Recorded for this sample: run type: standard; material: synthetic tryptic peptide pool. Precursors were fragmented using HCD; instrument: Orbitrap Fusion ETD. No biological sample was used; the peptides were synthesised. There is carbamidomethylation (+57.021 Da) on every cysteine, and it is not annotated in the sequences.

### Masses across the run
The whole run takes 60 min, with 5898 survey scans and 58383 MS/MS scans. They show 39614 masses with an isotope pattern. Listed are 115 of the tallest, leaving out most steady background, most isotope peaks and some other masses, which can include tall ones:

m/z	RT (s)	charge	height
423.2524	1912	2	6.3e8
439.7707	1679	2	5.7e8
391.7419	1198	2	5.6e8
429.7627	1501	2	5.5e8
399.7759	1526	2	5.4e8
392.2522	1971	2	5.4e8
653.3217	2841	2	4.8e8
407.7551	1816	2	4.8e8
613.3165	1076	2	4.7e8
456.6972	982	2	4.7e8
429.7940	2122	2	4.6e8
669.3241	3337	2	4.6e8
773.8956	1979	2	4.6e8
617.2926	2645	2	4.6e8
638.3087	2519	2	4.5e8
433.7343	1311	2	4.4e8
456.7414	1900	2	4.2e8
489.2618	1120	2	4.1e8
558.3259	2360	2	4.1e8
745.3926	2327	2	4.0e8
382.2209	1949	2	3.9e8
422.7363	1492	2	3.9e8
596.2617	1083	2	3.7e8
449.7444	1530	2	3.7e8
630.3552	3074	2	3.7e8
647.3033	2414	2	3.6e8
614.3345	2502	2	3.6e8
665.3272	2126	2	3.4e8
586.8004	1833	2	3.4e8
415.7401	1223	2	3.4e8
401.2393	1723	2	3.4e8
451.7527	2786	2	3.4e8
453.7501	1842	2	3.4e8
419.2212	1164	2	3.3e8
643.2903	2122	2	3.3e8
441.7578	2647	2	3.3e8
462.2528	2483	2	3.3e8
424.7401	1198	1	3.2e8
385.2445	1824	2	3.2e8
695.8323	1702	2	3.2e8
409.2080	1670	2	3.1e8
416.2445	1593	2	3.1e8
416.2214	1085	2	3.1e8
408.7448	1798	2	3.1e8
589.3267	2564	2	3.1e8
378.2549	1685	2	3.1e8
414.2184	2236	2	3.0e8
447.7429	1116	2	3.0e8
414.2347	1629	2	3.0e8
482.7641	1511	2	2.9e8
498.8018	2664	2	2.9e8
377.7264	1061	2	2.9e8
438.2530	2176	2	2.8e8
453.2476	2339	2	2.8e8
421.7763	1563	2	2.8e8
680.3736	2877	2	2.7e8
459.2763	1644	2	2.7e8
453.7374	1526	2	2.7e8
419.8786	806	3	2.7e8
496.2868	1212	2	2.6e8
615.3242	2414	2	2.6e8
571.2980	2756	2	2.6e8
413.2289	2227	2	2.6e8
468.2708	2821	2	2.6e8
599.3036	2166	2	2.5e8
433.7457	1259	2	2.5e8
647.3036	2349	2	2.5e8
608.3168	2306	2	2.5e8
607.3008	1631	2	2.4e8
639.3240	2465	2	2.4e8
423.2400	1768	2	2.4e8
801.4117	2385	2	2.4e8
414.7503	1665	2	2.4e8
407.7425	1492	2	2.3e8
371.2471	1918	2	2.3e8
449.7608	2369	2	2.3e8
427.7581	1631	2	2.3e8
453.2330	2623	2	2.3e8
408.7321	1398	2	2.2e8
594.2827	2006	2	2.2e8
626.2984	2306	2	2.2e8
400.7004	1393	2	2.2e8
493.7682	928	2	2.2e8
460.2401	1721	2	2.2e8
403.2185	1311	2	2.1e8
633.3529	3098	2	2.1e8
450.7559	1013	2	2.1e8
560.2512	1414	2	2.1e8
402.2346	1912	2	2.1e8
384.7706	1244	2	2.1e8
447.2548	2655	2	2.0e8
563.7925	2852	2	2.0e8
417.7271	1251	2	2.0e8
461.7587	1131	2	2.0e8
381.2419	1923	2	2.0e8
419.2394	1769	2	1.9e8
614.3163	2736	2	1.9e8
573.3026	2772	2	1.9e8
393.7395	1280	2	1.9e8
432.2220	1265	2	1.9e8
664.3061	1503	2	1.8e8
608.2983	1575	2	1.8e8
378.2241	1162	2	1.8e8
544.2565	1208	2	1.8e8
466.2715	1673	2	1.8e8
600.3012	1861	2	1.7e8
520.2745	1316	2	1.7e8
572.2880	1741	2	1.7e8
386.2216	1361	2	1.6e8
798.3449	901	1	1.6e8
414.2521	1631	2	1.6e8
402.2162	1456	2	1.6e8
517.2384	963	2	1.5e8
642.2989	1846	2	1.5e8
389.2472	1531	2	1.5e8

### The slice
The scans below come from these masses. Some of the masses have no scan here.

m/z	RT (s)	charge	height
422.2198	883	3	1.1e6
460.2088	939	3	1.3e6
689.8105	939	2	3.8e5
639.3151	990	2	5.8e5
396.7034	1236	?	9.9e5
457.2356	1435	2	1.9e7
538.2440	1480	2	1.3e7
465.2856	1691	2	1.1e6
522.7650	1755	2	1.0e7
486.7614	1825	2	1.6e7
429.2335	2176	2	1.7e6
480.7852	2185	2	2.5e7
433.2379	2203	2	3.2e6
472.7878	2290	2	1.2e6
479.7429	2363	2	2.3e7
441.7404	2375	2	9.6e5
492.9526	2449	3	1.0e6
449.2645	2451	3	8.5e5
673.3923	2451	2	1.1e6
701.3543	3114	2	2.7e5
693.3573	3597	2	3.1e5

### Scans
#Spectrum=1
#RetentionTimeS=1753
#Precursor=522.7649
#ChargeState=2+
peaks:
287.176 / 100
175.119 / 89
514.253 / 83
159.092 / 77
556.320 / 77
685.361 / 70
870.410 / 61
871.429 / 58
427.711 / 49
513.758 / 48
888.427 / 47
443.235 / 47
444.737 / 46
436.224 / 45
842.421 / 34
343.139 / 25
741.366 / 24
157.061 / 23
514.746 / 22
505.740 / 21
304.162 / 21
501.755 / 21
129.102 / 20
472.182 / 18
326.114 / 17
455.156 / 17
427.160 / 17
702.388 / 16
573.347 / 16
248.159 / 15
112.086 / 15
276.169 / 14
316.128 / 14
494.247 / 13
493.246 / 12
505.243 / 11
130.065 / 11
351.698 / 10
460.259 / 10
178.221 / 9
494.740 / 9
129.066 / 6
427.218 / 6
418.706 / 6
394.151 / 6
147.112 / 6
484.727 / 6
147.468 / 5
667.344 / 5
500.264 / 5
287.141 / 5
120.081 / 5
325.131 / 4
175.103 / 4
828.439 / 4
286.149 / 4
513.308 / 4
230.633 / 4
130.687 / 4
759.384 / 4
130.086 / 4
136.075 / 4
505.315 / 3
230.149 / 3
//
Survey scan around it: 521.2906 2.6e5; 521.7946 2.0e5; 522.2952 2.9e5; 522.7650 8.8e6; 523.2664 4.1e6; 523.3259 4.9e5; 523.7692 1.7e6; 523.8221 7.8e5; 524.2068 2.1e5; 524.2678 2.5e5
Peaks accounted for: 112.086 is imm(R-17), 129.066 is a1, 157.061 is b1, 159.092 is imm(W), 175.119 is y1, 286.149 is y2-18, 287.176 is y4^2+, 304.162 is y2, 316.128 is internal WE, 325.131 is b2-18, 326.114 is b2-17, 343.139 is b2, 351.698 is y5^2+, 436.224 is y6-17^2+, 443.235 is y3-17, 444.737 is y6^2+, 455.156 is b3-17, 460.259 is y3, 472.182 is b3, 513.758 is prec-18^2+, 514.253 is prec-17^2+, 556.320 is y4-17, 573.347 is y4, 685.361 is y5-17, 702.388 is y5, 741.366 is b5, 870.410 is b6
First choice: [Acetyl]-NWEIRER (75%); or another sequence or form (25%)

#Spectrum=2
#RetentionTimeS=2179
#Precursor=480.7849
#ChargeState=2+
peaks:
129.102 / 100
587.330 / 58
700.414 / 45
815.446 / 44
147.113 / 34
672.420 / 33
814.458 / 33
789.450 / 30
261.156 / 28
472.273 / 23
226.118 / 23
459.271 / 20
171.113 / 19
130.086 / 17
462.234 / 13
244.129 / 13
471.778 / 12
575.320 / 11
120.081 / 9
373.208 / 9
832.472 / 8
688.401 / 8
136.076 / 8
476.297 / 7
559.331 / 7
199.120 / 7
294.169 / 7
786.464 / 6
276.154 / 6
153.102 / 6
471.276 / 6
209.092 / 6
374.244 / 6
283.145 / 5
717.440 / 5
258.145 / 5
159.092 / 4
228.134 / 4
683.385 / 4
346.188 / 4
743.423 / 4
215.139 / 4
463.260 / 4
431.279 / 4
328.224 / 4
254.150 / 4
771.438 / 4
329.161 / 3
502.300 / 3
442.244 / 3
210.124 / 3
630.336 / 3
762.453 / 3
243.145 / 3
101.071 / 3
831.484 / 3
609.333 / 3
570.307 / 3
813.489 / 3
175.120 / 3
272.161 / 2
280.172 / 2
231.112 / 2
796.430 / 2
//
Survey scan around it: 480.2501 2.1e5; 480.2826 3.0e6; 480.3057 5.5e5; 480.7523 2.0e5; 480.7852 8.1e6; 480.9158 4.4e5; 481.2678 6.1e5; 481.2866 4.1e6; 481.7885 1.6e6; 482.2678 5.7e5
Peaks accounted for: 101.071 is imm(Q), 120.081 is imm(F), 129.102 is y1-18, 130.086 is y1-17, 147.113 is y1, 199.120 is b1, 228.134 is internal LN, 243.145 is y2-18, 244.129 is y2-17, 261.156 is y2, 294.169 is b4^2+, 329.161 is b2-17, 346.188 is b2, 374.244 is y3, 431.279 is a3, 442.244 is b3-17, 459.271 is b3, 471.778 is prec-18^2+, 472.273 is prec-17^2+, 502.300 is y4, 570.307 is b4-17, 587.330 is b4, 672.420 is a5, 683.385 is b5-17, 700.414 is b5, 762.453 is y6, 786.464 is a6, 814.458 is b6
First choice: [Acetyl]-RFLQLNK (90%)

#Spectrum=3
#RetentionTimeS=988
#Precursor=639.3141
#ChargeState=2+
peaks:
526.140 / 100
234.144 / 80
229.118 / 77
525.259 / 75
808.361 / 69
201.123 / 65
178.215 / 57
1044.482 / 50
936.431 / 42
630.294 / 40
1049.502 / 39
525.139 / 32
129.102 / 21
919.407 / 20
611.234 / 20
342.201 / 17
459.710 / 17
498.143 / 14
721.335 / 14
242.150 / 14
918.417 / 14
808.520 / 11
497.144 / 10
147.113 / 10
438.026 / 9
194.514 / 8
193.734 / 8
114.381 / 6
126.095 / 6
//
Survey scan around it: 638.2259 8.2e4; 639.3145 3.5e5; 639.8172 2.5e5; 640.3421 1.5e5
Peaks accounted for: 129.102 is y1-18, 147.113 is y1, 201.123 is a2, 229.118 is b2, 234.144 is y2, 242.150 is internal IQ, 342.201 is b3, 459.710 is y8-18^2+, 525.259 is y9^2+, 721.335 is y6, 808.361 is y7, 918.417 is y8-18, 919.407 is y8-17, 936.431 is y8, 1044.482 is b9, 1049.502 is y9
First choice: DIIQSKEDDSK (99%)

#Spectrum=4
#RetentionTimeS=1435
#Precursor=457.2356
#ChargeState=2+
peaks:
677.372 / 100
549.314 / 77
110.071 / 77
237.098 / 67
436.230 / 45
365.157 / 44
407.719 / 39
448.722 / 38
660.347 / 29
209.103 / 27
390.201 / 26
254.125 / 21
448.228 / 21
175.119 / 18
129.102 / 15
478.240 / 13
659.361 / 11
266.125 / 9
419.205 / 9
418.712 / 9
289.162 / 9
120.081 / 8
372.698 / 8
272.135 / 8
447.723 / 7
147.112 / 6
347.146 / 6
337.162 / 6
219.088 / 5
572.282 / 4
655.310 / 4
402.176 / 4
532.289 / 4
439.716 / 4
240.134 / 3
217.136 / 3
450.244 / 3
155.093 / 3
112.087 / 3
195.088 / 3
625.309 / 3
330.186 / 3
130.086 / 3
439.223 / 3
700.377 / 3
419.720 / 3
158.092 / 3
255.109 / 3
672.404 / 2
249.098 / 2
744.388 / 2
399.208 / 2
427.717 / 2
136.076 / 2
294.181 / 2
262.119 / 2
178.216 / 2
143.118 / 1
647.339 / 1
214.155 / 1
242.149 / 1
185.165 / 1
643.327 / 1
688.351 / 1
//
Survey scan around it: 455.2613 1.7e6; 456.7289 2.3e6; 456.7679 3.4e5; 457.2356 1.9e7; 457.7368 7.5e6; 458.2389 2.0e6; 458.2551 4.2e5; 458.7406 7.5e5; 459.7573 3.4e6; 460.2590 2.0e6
Peaks accounted for: 110.071 is imm(H), 112.087 is imm(R-17), 120.081 is imm(F), 158.092 is y1-17, 175.119 is y1, 209.103 is a2, 214.155 is internal QI-28, 219.088 is b2-18, 237.098 is b2, 242.149 is internal QI, 262.119 is internal FN, 266.125 is internal HQ, 272.135 is y2-17, 289.162 is y2, 337.162 is a3, 347.146 is b3-18, 365.157 is b3, 399.208 is y6-17^2+, 407.719 is y6^2+, 419.205 is y3-17, 436.230 is y3, 448.228 is prec-18^2+, 448.722 is prec-17^2+, 450.244 is a4, 478.240 is b4, 532.289 is y4-17, 549.314 is y4, 625.309 is b5, 660.347 is y5-17, 677.372 is y5
First choice: [Acetyl]-GHQIFNR (90%)

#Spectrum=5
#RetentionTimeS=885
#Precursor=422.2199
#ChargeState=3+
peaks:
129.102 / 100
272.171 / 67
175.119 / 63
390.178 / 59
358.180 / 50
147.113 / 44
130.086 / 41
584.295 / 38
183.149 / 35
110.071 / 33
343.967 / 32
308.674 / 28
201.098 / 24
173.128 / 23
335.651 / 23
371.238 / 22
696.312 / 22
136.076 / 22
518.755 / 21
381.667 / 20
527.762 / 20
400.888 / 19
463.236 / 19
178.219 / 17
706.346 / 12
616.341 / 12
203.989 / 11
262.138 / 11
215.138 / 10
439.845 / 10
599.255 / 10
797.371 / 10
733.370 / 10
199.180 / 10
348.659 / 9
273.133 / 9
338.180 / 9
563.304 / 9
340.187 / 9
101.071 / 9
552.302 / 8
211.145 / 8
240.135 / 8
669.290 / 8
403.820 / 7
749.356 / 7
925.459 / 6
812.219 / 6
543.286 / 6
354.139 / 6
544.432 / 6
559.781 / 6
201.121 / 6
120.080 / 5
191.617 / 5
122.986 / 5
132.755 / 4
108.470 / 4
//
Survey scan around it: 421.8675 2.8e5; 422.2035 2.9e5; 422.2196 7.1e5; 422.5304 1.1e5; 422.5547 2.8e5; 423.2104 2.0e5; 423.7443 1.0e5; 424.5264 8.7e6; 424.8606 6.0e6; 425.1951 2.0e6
Peaks accounted for: 129.102 is y1-18, 130.086 is y1-17, 147.113 is y1, 183.149 is a2, 211.145 is b2, 262.138 is y2, 340.187 is b3, 390.178 is y7-18^2+, 400.888 is prec-64^3+, 463.236 is y8^2+, 518.755 is y9-18^2+, 527.762 is y9^2+, 552.302 is y10-64^2+, 559.781 is b10^2+, 563.304 is y5, 584.295 is y10^2+, 733.370 is y7-64, 797.371 is y7, 925.459 is y8
First choice: PLEKSM[Oxidation]STLDK (99%)

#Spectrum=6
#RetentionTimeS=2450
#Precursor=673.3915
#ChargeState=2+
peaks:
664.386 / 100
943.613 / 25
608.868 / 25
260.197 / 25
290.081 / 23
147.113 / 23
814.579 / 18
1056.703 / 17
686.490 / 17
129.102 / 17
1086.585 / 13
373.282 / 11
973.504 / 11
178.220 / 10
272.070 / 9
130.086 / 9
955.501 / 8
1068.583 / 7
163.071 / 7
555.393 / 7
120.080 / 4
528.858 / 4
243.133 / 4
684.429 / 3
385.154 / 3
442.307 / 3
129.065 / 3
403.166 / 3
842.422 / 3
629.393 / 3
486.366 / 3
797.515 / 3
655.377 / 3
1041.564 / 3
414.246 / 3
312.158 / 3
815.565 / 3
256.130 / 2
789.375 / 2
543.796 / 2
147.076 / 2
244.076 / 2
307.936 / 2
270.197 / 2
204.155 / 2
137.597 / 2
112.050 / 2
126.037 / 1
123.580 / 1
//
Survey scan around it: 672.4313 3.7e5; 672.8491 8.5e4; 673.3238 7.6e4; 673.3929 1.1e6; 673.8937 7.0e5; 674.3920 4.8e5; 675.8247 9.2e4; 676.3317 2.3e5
Peaks accounted for: 129.102 is y1-18, 130.086 is y1-17, 147.113 is y1, 243.133 is internal IE, 260.197 is y2, 272.070 is b2-18, 290.081 is b2, 373.282 is y3, 385.154 is b3-18, 403.166 is b3, 486.366 is y4, 528.858 is y9^2+, 543.796 is b9^2+, 608.868 is y10^2+, 664.386 is prec-18^2+, 686.490 is y6, 814.579 is y7, 842.422 is b7-18, 943.613 is y8, 955.501 is b8-18, 973.504 is b8, 1056.703 is y9, 1068.583 is b9-18, 1086.585 is b9
First choice: ECIEKSLLLLK (99%)

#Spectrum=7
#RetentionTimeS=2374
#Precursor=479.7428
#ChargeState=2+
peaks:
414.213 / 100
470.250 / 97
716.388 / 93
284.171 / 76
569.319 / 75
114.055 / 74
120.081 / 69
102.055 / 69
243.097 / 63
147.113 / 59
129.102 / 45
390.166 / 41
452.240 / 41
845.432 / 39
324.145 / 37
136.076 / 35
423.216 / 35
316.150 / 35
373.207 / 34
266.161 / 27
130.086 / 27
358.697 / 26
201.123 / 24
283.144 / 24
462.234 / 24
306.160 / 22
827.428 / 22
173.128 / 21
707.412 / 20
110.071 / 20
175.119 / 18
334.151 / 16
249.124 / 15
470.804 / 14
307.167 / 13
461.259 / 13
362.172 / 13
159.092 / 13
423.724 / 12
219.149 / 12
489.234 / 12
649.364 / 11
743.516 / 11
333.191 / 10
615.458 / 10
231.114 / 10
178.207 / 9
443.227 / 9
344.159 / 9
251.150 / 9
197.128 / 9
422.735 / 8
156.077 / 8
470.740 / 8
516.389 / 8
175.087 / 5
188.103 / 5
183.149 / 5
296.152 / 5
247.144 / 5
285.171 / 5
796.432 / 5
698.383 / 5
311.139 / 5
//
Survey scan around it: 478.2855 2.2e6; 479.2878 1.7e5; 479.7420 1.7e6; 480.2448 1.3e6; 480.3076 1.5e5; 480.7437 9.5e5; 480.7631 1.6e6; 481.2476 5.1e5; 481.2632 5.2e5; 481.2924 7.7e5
Peaks accounted for: 102.055 is imm(E), 110.071 is imm(H), 114.055 is b1, 120.081 is imm(F), 129.102 is y1-18, 130.086 is y1-17, 147.113 is y1, 159.092 is imm(W), 219.149 is internal FV-28, 243.097 is b2, 247.144 is internal FV, 266.161 is y2-18, 284.171 is y2, 296.152 is internal WH-28, 324.145 is internal WH, 358.697 is y5^2+, 362.172 is a3, 390.166 is b3, 414.213 is y6-18^2+, 423.216 is y6^2+, 452.240 is y3-18, 470.250 is y3, 470.740 is prec-18^2+, 489.234 is b4, 569.319 is y4, 716.388 is y5, 845.432 is y6
First choice: [Acetyl]-AEFVWHK (90%)

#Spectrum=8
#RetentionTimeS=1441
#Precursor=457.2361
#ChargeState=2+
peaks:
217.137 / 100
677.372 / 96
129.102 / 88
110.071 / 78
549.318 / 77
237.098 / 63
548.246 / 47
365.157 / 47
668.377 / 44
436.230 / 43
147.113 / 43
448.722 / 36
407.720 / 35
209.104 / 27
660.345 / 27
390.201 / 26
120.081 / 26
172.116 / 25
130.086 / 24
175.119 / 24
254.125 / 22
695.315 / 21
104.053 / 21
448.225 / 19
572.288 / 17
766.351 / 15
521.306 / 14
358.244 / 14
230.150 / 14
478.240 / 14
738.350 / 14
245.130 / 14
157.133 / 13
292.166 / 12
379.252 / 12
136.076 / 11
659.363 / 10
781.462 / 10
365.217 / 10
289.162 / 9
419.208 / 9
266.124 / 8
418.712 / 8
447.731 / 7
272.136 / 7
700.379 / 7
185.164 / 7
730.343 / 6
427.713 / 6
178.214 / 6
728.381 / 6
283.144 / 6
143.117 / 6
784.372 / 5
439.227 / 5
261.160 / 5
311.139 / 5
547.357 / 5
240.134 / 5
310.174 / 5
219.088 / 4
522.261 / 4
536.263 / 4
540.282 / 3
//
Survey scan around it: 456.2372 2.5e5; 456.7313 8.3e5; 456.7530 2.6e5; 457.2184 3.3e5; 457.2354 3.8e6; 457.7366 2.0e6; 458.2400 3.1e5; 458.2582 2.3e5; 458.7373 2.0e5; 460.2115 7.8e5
Same precursor as scan 4 and at about the same time. Recurring here: that scan's b3, b4, y1, y2, y3, y4, y5 and y6^2+.
Peaks accounted for: 110.071 is imm(H), 120.081 is imm(F), 175.119 is y1, 209.104 is a2, 219.088 is b2-18, 237.098 is b2, 261.160 is internal IF, 266.124 is internal HQ, 272.136 is y2-17, 289.162 is y2, 365.157 is b3, 407.720 is y6^2+, 436.230 is y3, 448.722 is prec-17^2+, 478.240 is b4, 549.318 is y4, 660.345 is y5-17, 677.372 is y5
First choice: [Acetyl]-GHQIFNR (90%)

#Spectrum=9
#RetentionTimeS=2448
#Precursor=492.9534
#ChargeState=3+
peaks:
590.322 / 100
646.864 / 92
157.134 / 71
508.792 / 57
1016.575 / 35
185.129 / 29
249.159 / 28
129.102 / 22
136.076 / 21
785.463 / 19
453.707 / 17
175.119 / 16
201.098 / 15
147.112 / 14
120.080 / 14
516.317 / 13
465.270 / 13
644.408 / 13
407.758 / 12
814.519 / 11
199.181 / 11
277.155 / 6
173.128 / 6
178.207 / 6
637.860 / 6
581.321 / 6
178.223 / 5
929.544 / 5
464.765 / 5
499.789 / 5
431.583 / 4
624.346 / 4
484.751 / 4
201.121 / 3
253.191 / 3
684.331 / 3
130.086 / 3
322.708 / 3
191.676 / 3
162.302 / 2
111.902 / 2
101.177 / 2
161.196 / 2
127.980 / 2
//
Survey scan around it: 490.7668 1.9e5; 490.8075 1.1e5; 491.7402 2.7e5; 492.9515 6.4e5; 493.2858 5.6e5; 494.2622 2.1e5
Peaks accounted for: 136.076 is imm(Y), 157.134 is a2, 175.119 is y1, 185.129 is b2, 249.159 is internal IY-28, 277.155 is internal IY, 322.708 is y5^2+, 407.758 is y7^2+, 465.270 is y8^2+, 499.789 is y9-18^2+, 508.792 is y9^2+, 516.317 is y4, 581.321 is y10-18^2+, 590.322 is y10^2+, 637.860 is y11-18^2+, 644.408 is y5, 646.864 is y11^2+, 814.519 is y7, 929.544 is y8, 1016.575 is y9
First choice: ALIYSDGLKEVLR (99%)

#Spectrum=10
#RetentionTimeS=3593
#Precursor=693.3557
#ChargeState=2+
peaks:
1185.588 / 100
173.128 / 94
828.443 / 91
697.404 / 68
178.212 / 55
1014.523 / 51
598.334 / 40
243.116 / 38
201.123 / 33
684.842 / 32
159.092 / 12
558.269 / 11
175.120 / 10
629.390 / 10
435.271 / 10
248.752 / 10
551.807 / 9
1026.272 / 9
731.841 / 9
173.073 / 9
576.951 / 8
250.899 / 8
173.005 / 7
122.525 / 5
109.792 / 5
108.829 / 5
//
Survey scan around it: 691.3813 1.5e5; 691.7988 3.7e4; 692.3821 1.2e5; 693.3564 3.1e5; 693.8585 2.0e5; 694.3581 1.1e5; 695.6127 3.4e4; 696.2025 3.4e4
Peaks accounted for: 159.092 is imm(W), 173.128 is a2, 175.120 is y1, 201.123 is b2, 435.271 is y3, 558.269 is b5, 598.334 is y4, 684.842 is prec-17^2+, 697.404 is y5, 828.443 is y6, 1014.523 is y7, 1185.588 is y9
First choice: SLGNWMVYFLR (99%)

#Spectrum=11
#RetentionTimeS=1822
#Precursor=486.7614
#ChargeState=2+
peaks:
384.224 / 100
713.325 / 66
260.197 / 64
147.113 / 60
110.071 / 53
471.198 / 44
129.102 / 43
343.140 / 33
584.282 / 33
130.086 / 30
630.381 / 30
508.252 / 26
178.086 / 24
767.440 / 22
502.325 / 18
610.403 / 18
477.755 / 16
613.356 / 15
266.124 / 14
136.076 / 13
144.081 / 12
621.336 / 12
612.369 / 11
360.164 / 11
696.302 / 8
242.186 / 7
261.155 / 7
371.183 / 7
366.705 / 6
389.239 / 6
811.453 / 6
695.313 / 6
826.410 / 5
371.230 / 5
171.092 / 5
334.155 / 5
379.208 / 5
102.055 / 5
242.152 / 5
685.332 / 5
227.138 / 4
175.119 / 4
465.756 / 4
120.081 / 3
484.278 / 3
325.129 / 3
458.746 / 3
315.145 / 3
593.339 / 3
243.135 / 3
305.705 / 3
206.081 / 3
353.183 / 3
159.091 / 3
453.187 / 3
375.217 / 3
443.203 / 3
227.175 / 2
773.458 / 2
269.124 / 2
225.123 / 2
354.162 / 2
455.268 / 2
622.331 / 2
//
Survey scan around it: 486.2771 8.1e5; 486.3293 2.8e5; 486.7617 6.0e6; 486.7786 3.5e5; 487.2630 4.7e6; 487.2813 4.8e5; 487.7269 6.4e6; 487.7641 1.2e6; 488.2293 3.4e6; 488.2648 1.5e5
Peaks accounted for: 102.055 is imm(E), 110.071 is imm(H), 129.102 is y1-18, 130.086 is y1-17, 136.076 is imm(Y), 147.113 is y1, 178.086 is a1, 206.081 is b1, 225.123 is internal LE-18, 242.152 is internal QL, 242.186 is y2-18, 243.135 is internal LE, 260.197 is y2, 266.124 is internal HQ, 315.145 is a2, 325.129 is b2-18, 343.140 is b2, 371.230 is y3-18, 375.217 is y6-18^2+, 379.208 is internal HQL, 384.224 is y6^2+, 389.239 is y3, 443.203 is a3, 453.187 is b3-18, 471.198 is b3, 477.755 is prec-18^2+, 484.278 is internal QLEI, 502.325 is y4, 508.252 is internal HQLE, 584.282 is b4, 612.369 is y5-18, 613.356 is y5-17, 630.381 is y5, 685.332 is a5, 695.313 is b5-18, 696.302 is b5-17, 713.325 is b5, 767.440 is y6, 826.410 is b6
First choice: [Acetyl]-YHQLEIK (90%)

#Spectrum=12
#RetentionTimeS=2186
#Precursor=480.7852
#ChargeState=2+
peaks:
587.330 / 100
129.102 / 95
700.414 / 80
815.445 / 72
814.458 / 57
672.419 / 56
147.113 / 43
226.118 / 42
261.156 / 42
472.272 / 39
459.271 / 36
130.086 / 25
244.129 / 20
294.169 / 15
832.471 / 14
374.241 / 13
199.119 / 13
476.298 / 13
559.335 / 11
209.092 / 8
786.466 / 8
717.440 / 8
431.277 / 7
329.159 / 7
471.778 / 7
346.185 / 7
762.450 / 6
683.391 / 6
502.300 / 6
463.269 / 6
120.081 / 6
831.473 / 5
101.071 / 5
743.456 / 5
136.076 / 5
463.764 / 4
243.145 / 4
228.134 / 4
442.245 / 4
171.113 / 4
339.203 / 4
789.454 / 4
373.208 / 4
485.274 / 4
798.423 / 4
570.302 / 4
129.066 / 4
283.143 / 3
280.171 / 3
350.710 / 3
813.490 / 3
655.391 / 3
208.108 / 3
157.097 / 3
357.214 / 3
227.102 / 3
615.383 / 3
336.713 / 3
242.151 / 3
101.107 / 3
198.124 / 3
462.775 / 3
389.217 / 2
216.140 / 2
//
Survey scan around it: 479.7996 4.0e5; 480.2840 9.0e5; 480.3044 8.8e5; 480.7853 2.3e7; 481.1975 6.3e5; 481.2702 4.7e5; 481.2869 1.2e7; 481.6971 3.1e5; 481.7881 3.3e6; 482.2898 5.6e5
Same precursor as scan 2 and at about the same time. Shared peaks include scan 2's b4^2+, b5, b6, y1, y2, y3, y4 and y6.
Peaks accounted for: 101.071 is imm(Q), 101.107 is imm(K), 120.081 is imm(F), 129.102 is y1-18, 130.086 is y1-17, 147.113 is y1, 199.119 is b1, 228.134 is internal LN, 242.151 is internal LQ, 243.145 is y2-18, 244.129 is y2-17, 261.156 is y2, 294.169 is b4^2+, 329.159 is b2-17, 346.185 is b2, 350.710 is b5^2+, 357.214 is y3-17, 374.241 is y3, 389.217 is internal FLQ, 431.277 is a3, 442.245 is b3-17, 459.271 is b3, 471.778 is prec-18^2+, 472.272 is prec-17^2+, 485.274 is y4-17, 502.300 is y4, 559.335 is a4, 570.302 is b4-17, 587.330 is b4, 615.383 is y5, 672.419 is a5, 683.391 is b5-17, 700.414 is b5, 762.450 is y6, 786.466 is a6, 814.458 is b6
First choice: [Acetyl]-RFLQLNK (90%)

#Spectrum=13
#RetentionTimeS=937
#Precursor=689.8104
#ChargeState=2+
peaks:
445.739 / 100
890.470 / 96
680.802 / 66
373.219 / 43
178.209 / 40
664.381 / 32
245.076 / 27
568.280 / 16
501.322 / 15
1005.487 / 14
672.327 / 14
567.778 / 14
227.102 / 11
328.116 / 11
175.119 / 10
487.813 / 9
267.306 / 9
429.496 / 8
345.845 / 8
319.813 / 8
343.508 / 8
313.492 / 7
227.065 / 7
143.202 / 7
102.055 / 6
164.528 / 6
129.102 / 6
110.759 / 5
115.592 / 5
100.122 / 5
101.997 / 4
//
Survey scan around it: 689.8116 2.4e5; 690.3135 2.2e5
Peaks accounted for: 102.055 is a1, 175.119 is y1, 227.065 is b2-18, 227.102 is internal PE, 245.076 is b2, 373.219 is y3, 445.739 is y7^2+, 501.322 is y4, 567.778 is y9^2+, 568.280 is y9^2+ M+1, 664.381 is y5, 680.802 is prec-18^2+, 890.470 is y7, 1005.487 is y8
First choice: EDEDPEYKPTR (99%)

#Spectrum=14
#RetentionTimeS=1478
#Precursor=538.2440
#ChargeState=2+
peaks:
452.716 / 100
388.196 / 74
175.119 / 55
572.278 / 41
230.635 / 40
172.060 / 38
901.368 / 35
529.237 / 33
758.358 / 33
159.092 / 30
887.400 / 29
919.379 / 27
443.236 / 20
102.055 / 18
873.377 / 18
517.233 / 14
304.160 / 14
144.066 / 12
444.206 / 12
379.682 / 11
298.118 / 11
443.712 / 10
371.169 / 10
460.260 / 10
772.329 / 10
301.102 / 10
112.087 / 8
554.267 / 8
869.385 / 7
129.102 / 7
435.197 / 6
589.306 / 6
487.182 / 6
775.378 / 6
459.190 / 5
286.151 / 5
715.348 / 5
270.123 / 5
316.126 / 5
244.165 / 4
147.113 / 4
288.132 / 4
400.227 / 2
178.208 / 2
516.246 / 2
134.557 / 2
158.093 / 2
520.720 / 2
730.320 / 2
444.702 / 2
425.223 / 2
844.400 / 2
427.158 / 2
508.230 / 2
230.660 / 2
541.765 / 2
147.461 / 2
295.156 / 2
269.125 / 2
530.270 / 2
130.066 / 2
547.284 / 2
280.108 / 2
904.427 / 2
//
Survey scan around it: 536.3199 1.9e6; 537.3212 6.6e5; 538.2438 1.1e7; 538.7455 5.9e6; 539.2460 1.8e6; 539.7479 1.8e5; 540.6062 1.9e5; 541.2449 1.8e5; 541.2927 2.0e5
Peaks accounted for: 102.055 is imm(E), 112.087 is imm(R-17), 144.066 is a1, 158.093 is y1-17, 159.092 is imm(W), 172.060 is b1, 175.119 is y1, 286.151 is y2-18, 288.132 is internal EW-28, 295.156 is y4^2+, 298.118 is internal EW-18, 301.102 is b2, 304.160 is y2, 316.126 is internal EW, 379.682 is y5-17^2+, 388.196 is y5^2+, 443.236 is y3-17, 443.712 is y6-18^2+, 444.206 is y6-17^2+, 452.716 is y6^2+, 459.190 is a3, 460.260 is y3, 487.182 is b3, 529.237 is prec-18^2+, 572.278 is y4-17, 589.306 is y4, 758.358 is y5-17, 772.329 is b5, 775.378 is y5, 873.377 is a6, 887.400 is y6-17, 901.368 is b6, 904.427 is y6
First choice: [Acetyl]-EEWERER (90%)

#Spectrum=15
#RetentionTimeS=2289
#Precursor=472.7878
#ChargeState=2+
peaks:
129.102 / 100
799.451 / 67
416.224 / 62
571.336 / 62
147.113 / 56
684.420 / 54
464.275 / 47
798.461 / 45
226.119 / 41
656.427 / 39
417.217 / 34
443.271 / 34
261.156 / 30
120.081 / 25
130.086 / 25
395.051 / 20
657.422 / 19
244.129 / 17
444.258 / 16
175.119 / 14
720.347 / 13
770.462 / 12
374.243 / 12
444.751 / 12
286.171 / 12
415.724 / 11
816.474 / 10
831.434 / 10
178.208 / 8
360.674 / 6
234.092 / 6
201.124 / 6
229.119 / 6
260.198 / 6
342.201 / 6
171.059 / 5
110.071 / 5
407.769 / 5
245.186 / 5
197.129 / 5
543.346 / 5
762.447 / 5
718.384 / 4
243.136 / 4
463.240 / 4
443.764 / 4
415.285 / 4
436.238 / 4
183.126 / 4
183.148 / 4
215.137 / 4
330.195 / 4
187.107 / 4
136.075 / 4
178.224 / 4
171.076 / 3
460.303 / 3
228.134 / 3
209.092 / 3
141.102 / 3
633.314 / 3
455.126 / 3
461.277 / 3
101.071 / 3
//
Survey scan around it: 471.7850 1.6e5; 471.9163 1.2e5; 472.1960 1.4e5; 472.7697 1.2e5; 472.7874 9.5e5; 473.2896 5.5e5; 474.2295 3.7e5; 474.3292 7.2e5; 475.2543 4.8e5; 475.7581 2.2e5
Compared with scan 2, the neutral mass is about 15.99 Da lighter. Shared peaks include scan 2's y1, y2, y3 and y6. Shifted by that mass, divided by the ion's charge: scan 2's b1 to 183.126, b2 to 330.195, b3 to 443.271, b4 to 571.336, b4^2+ to 286.171.
Peaks accounted for: 101.071 is imm(Q), 120.081 is imm(F), 129.102 is y1-18, 130.086 is y1-17, 147.113 is y1, 183.126 is b1, 228.134 is internal LN, 243.136 is y4-17^2+, 244.129 is y2-17, 261.156 is y2, 286.171 is b4^2+, 330.195 is b2, 374.243 is y3, 415.285 is a3, 443.271 is b3, 464.275 is prec-17^2+, 571.336 is b4, 656.427 is a5, 684.420 is b5, 762.447 is y6, 798.461 is b6
First choice: [Delta:H(2)C(2)]-RFLQLNK (80%); or another sequence or form (20%)

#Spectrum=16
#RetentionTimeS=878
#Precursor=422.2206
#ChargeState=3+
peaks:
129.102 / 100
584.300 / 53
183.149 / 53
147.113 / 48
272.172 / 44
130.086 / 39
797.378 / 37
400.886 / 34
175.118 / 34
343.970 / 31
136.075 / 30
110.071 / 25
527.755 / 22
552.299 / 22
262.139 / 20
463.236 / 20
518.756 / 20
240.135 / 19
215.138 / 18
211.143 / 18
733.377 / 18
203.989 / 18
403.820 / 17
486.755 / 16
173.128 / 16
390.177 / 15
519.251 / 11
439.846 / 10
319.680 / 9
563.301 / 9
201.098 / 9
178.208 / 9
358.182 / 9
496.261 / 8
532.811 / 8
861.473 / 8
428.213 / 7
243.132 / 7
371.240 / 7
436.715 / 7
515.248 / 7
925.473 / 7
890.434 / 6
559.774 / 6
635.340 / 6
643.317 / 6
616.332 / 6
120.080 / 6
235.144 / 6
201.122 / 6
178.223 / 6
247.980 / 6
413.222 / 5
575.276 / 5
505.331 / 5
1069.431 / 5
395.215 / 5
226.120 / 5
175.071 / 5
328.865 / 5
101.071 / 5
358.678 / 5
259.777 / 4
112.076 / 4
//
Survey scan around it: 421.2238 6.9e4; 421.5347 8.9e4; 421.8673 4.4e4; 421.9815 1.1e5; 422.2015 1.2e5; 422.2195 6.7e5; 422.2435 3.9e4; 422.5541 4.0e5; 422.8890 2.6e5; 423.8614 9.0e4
Same precursor as scan 5 and at about the same time. The peaks in common include that scan's y1, y2, y5, y7, y8, y8^2+, y9^2+ and y10^2+.
Peaks accounted for: 129.102 is y1-18, 130.086 is y1-17, 147.113 is y1, 183.149 is a2, 211.143 is b2, 262.139 is y2, 390.177 is y7-18^2+, 400.886 is prec-64^3+, 436.715 is b8-18^2+, 463.236 is y8^2+, 518.756 is y9-18^2+, 519.251 is y9-17^2+, 527.755 is y9^2+, 552.299 is y10-64^2+, 559.774 is b10^2+, 563.301 is y5, 584.300 is y10^2+, 733.377 is y7-64, 797.378 is y7, 861.473 is y8-64, 890.434 is b8, 925.473 is y8
First choice: PLEKSM[Oxidation]STLDK (99%)

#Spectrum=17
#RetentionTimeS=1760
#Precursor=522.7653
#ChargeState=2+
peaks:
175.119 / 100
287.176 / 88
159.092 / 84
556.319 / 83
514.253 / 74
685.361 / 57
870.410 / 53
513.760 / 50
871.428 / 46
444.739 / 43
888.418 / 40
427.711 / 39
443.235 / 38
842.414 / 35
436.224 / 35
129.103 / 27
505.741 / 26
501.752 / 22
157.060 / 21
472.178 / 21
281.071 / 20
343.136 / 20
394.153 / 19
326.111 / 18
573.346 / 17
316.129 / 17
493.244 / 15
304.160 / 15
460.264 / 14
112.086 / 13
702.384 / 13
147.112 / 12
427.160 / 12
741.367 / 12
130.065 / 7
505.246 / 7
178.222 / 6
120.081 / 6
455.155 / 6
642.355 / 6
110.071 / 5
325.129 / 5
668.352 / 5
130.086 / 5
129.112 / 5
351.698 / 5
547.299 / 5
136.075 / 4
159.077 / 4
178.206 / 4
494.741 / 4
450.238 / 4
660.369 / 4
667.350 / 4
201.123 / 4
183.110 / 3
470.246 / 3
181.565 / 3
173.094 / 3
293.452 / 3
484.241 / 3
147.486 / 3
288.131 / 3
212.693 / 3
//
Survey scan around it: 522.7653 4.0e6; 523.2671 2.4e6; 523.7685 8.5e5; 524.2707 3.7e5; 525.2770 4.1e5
Peaks accounted for: 112.086 is imm(R-17), 129.112 is imm(R), 157.060 is b1, 159.092 is imm(W), 175.119 is y1, 287.176 is y4^2+, 288.131 is internal WE-28, 304.160 is y2, 316.129 is internal WE, 325.129 is b2-18, 326.111 is b2-17, 343.136 is b2, 351.698 is y5^2+, 436.224 is y6-17^2+, 443.235 is y3-17, 444.739 is y6^2+, 455.155 is b3-17, 460.264 is y3, 472.178 is b3, 513.760 is prec-18^2+, 514.253 is prec-17^2+, 556.319 is y4-17, 573.346 is y4, 685.361 is y5-17, 702.384 is y5, 741.367 is b5, 842.414 is a6, 870.410 is b6
First choice: [Acetyl]-NWEIRER (70%); or another sequence or form (30%)

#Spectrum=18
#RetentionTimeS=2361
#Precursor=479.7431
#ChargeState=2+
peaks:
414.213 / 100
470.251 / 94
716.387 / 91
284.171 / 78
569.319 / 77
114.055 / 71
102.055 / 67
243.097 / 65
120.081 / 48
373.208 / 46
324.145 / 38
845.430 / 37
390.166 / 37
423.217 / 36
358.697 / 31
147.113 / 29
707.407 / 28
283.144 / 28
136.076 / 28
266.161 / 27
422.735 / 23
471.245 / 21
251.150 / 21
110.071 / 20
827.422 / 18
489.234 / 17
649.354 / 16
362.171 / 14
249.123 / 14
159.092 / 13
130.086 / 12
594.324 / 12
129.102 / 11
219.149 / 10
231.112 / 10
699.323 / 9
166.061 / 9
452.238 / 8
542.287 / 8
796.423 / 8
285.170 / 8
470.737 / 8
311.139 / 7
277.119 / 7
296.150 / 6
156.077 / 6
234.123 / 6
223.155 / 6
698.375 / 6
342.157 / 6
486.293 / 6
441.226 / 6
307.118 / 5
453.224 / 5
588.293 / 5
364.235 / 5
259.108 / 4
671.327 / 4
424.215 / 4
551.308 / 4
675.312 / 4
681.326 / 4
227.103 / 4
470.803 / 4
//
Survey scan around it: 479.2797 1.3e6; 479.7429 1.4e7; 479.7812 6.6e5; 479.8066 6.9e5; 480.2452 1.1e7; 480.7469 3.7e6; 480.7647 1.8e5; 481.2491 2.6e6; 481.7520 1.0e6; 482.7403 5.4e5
Same precursor as scan 7 and at about the same time. Recurring here: that scan's y1, y2, y3, y4, y5, y5^2+, y6 and y6^2+.
Peaks accounted for: 102.055 is imm(E), 110.071 is imm(H), 114.055 is b1, 120.081 is imm(F), 129.102 is y1-18, 130.086 is y1-17, 147.113 is y1, 159.092 is imm(W), 243.097 is b2, 249.123 is internal EF-28, 259.108 is internal EF-18, 266.161 is y2-18, 277.119 is internal EF, 284.171 is y2, 296.150 is internal WH-28, 324.145 is internal WH, 358.697 is y5^2+, 362.171 is a3, 390.166 is b3, 414.213 is y6-18^2+, 423.217 is y6^2+, 452.238 is y3-18, 453.224 is y3-17, 470.251 is y3, 470.737 is prec-18^2+, 489.234 is b4, 551.308 is y4-18, 569.319 is y4, 675.312 is b5, 716.387 is y5, 827.422 is y6-18, 845.430 is y6
First choice: [Acetyl]-AEFVWHK (90%)

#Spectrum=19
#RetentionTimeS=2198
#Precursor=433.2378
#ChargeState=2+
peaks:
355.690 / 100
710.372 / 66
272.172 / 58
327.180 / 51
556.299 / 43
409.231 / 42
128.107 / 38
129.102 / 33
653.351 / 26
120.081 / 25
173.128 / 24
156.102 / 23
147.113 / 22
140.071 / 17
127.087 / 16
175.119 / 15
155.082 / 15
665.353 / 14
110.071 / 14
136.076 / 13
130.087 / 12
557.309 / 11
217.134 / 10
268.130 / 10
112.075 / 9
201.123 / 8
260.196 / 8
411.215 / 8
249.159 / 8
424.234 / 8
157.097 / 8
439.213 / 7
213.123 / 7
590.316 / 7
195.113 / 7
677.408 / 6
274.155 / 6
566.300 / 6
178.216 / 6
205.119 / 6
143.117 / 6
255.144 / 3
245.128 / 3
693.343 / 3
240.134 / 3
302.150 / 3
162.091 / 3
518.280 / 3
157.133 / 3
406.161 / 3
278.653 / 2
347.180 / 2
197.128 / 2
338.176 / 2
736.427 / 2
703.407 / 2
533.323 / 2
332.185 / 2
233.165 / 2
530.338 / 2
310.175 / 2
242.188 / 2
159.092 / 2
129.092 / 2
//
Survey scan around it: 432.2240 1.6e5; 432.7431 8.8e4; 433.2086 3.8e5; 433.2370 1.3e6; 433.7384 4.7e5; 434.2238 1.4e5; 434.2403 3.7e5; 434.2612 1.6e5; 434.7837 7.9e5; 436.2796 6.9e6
Peaks accounted for: 110.071 is imm(H), 120.081 is imm(F), 127.087 is internal GP-28, 128.107 is a1, 155.082 is internal GP, 156.102 is b1, 175.119 is y1, 195.113 is b2-18, 213.123 is b2, 217.134 is internal PF-28, 245.128 is internal PF, 255.144 is y2-17, 272.172 is y2, 278.653 is y4^2+, 302.150 is internal GPF, 310.175 is b3, 327.180 is y5^2+, 347.180 is y6-17^2+, 355.690 is y6^2+, 409.231 is y3, 424.234 is prec-18^2+, 556.299 is y4, 653.351 is y5, 693.343 is y6-17, 710.372 is y6
First choice: [Acetyl]-LGPFHPR (90%)

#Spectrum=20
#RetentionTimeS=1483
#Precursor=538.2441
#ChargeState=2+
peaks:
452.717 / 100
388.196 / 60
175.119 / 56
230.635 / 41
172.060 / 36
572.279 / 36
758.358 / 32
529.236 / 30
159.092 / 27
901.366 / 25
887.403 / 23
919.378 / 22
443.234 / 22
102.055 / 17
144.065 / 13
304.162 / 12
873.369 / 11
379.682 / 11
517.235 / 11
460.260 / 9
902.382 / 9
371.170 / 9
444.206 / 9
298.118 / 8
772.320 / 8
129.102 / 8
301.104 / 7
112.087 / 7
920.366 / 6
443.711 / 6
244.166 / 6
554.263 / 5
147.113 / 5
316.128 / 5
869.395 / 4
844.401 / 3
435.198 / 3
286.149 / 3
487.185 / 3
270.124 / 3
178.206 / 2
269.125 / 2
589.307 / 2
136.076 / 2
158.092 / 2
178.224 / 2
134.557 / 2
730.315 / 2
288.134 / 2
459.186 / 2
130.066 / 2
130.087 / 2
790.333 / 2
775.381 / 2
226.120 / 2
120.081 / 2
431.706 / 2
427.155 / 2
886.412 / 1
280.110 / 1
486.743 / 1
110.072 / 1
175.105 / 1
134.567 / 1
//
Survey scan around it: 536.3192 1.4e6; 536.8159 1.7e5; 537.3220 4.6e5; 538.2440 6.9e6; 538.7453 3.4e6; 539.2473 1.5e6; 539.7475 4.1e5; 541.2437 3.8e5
Same precursor as scan 14 and at about the same time. Shared peaks include scan 14's b6, y1, y2, y3, y4, y5, y5^2+ and y6^2+.
Peaks accounted for: 102.055 is imm(E), 112.087 is imm(R-17), 144.065 is a1, 158.092 is y1-17, 159.092 is imm(W), 172.060 is b1, 175.119 is y1, 286.149 is y2-18, 288.134 is internal EW-28, 298.118 is internal EW-18, 301.104 is b2, 304.162 is y2, 316.128 is internal EW, 379.682 is y5-17^2+, 388.196 is y5^2+, 443.234 is y3-17, 443.711 is y6-18^2+, 444.206 is y6-17^2+, 452.717 is y6^2+, 459.186 is a3, 460.260 is y3, 487.185 is b3, 529.236 is prec-18^2+, 572.279 is y4-17, 589.307 is y4, 758.358 is y5-17, 772.320 is b5, 775.381 is y5, 873.369 is a6, 886.412 is y6-18, 887.403 is y6-17, 901.366 is b6
First choice: [Acetyl]-EEWERER (90%)

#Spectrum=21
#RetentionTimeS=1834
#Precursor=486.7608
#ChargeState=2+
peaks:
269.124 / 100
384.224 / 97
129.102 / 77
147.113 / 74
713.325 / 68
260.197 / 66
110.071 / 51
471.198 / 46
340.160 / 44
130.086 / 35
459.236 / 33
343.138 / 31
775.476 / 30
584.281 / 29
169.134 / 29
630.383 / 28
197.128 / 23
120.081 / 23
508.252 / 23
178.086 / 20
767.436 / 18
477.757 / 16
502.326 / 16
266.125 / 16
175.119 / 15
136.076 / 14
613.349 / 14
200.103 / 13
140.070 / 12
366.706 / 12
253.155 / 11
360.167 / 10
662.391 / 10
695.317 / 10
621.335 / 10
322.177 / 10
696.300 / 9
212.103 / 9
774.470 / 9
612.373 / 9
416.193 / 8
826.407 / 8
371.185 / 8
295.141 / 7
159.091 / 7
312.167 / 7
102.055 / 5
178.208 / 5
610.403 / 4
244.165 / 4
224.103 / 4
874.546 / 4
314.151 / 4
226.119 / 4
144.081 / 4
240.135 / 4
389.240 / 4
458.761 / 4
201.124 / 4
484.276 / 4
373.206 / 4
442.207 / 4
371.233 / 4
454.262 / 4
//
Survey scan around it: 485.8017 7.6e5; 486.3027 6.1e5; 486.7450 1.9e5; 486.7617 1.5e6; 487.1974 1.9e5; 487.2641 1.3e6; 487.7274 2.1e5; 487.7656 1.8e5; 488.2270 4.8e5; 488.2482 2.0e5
Same precursor as scan 11 and at about the same time. Recurring here: scan 11's b6, y1, y2, y3, y4, y5, y6 and y6^2+.
Peaks accounted for: 102.055 is imm(E), 110.071 is imm(H), 129.102 is y1-18, 130.086 is y1-17, 136.076 is imm(Y), 147.113 is y1, 178.086 is a1, 260.197 is y2, 266.125 is internal HQ, 343.138 is b2, 371.233 is y3-18, 384.224 is y6^2+, 389.240 is y3, 471.198 is b3, 477.757 is prec-18^2+, 484.276 is internal QLEI, 502.326 is y4, 508.252 is internal HQLE, 584.281 is b4, 612.373 is y5-18, 613.349 is y5-17, 630.383 is y5, 695.317 is b5-18, 696.300 is b5-17, 713.325 is b5, 767.436 is y6, 826.407 is b6
First choice: [Acetyl]-YHQLEIK (90%)

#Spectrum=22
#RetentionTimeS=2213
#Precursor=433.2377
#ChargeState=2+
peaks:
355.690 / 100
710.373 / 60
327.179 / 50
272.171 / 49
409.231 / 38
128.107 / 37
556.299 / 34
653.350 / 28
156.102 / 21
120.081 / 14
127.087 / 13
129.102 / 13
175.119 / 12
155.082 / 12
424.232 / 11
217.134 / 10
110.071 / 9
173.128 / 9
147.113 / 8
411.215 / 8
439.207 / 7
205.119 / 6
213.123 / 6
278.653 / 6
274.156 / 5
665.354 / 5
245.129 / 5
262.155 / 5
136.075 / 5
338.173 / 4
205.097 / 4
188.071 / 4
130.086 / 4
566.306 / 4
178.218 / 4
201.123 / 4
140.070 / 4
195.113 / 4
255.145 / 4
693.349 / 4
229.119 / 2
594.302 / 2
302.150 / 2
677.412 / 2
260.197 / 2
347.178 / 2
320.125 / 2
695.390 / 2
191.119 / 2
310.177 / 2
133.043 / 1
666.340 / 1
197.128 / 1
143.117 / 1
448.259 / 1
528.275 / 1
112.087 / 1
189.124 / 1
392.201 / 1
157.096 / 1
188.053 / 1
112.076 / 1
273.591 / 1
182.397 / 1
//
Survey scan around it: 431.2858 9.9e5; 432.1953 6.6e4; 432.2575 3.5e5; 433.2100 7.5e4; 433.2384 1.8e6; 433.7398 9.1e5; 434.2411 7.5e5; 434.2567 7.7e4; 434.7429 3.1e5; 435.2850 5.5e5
Same precursor as scan 19 and at about the same time. Recurring here: scan 19's y2, y3, y4, y4^2+, y5, y5^2+, y6 and y6^2+.
Peaks accounted for: 110.071 is imm(H), 112.087 is imm(R-17), 120.081 is imm(F), 127.087 is internal GP-28, 128.107 is a1, 155.082 is internal GP, 156.102 is b1, 175.119 is y1, 195.113 is b2-18, 213.123 is b2, 217.134 is internal PF-28, 245.129 is internal PF, 255.145 is y2-17, 272.171 is y2, 278.653 is y4^2+, 302.150 is internal GPF, 310.177 is b3, 327.179 is y5^2+, 347.178 is y6-17^2+, 355.690 is y6^2+, 392.201 is y3-17, 409.231 is y3, 424.232 is prec-18^2+, 439.207 is internal GPFH, 556.299 is y4, 566.306 is a5, 594.302 is b5, 653.350 is y5, 693.349 is y6-17, 710.373 is y6
First choice: [Acetyl]-LGPFHPR (90%)

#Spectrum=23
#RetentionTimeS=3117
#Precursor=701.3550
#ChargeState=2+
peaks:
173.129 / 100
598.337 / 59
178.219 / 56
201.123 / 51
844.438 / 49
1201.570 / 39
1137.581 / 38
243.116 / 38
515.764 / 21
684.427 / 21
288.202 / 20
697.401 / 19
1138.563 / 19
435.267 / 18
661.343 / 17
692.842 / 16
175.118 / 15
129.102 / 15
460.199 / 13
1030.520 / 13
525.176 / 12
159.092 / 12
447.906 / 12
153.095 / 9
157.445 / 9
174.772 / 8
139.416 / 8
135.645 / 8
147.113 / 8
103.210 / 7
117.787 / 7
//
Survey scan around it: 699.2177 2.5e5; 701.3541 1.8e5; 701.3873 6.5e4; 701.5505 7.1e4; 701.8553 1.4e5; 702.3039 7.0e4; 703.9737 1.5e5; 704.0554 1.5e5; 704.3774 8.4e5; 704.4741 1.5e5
Compared with scan 10, this peptide measures about 16.00 Da heavier. Recurring here: that scan's b2, y1, y3, y4 and y5. Shifted by that mass: scan 10's y6 to 844.438, y7 to 1030.520, y9 to 1201.570.
Peaks accounted for: 159.092 is imm(W), 173.129 is a2, 175.118 is y1, 201.123 is b2, 288.202 is y2, 435.267 is y3, 515.764 is y7^2+, 598.337 is y4, 692.842 is prec-17^2+, 697.401 is y5, 844.438 is y6, 1030.520 is y7, 1137.581 is y9-64, 1201.570 is y9
First choice: SLGNWM[Oxidation]VYFLR (99%)

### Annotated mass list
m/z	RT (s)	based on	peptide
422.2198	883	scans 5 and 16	PLEKSM[Oxidation]STLDK
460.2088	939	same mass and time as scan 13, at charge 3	EDEDPEYKPTR
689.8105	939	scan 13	EDEDPEYKPTR
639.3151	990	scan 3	DIIQSKEDDSK
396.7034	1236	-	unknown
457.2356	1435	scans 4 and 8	[Acetyl]-GHQIFNR
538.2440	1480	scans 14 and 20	[Acetyl]-EEWERER
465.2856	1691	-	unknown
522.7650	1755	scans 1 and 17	[Acetyl]-NWEIRER (uncertain)
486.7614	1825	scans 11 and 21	[Acetyl]-YHQLEIK
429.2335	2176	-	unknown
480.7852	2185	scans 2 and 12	[Acetyl]-RFLQLNK
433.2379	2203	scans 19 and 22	[Acetyl]-LGPFHPR
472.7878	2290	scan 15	[Delta:H(2)C(2)]-RFLQLNK (uncertain)
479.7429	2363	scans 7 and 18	[Acetyl]-AEFVWHK
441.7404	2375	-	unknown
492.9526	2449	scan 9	ALIYSDGLKEVLR
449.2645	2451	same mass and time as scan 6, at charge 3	ECIEKSLLLLK
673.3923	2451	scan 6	ECIEKSLLLLK
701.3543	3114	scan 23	SLGNWM[Oxidation]VYFLR
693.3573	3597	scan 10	SLGNWMVYFLR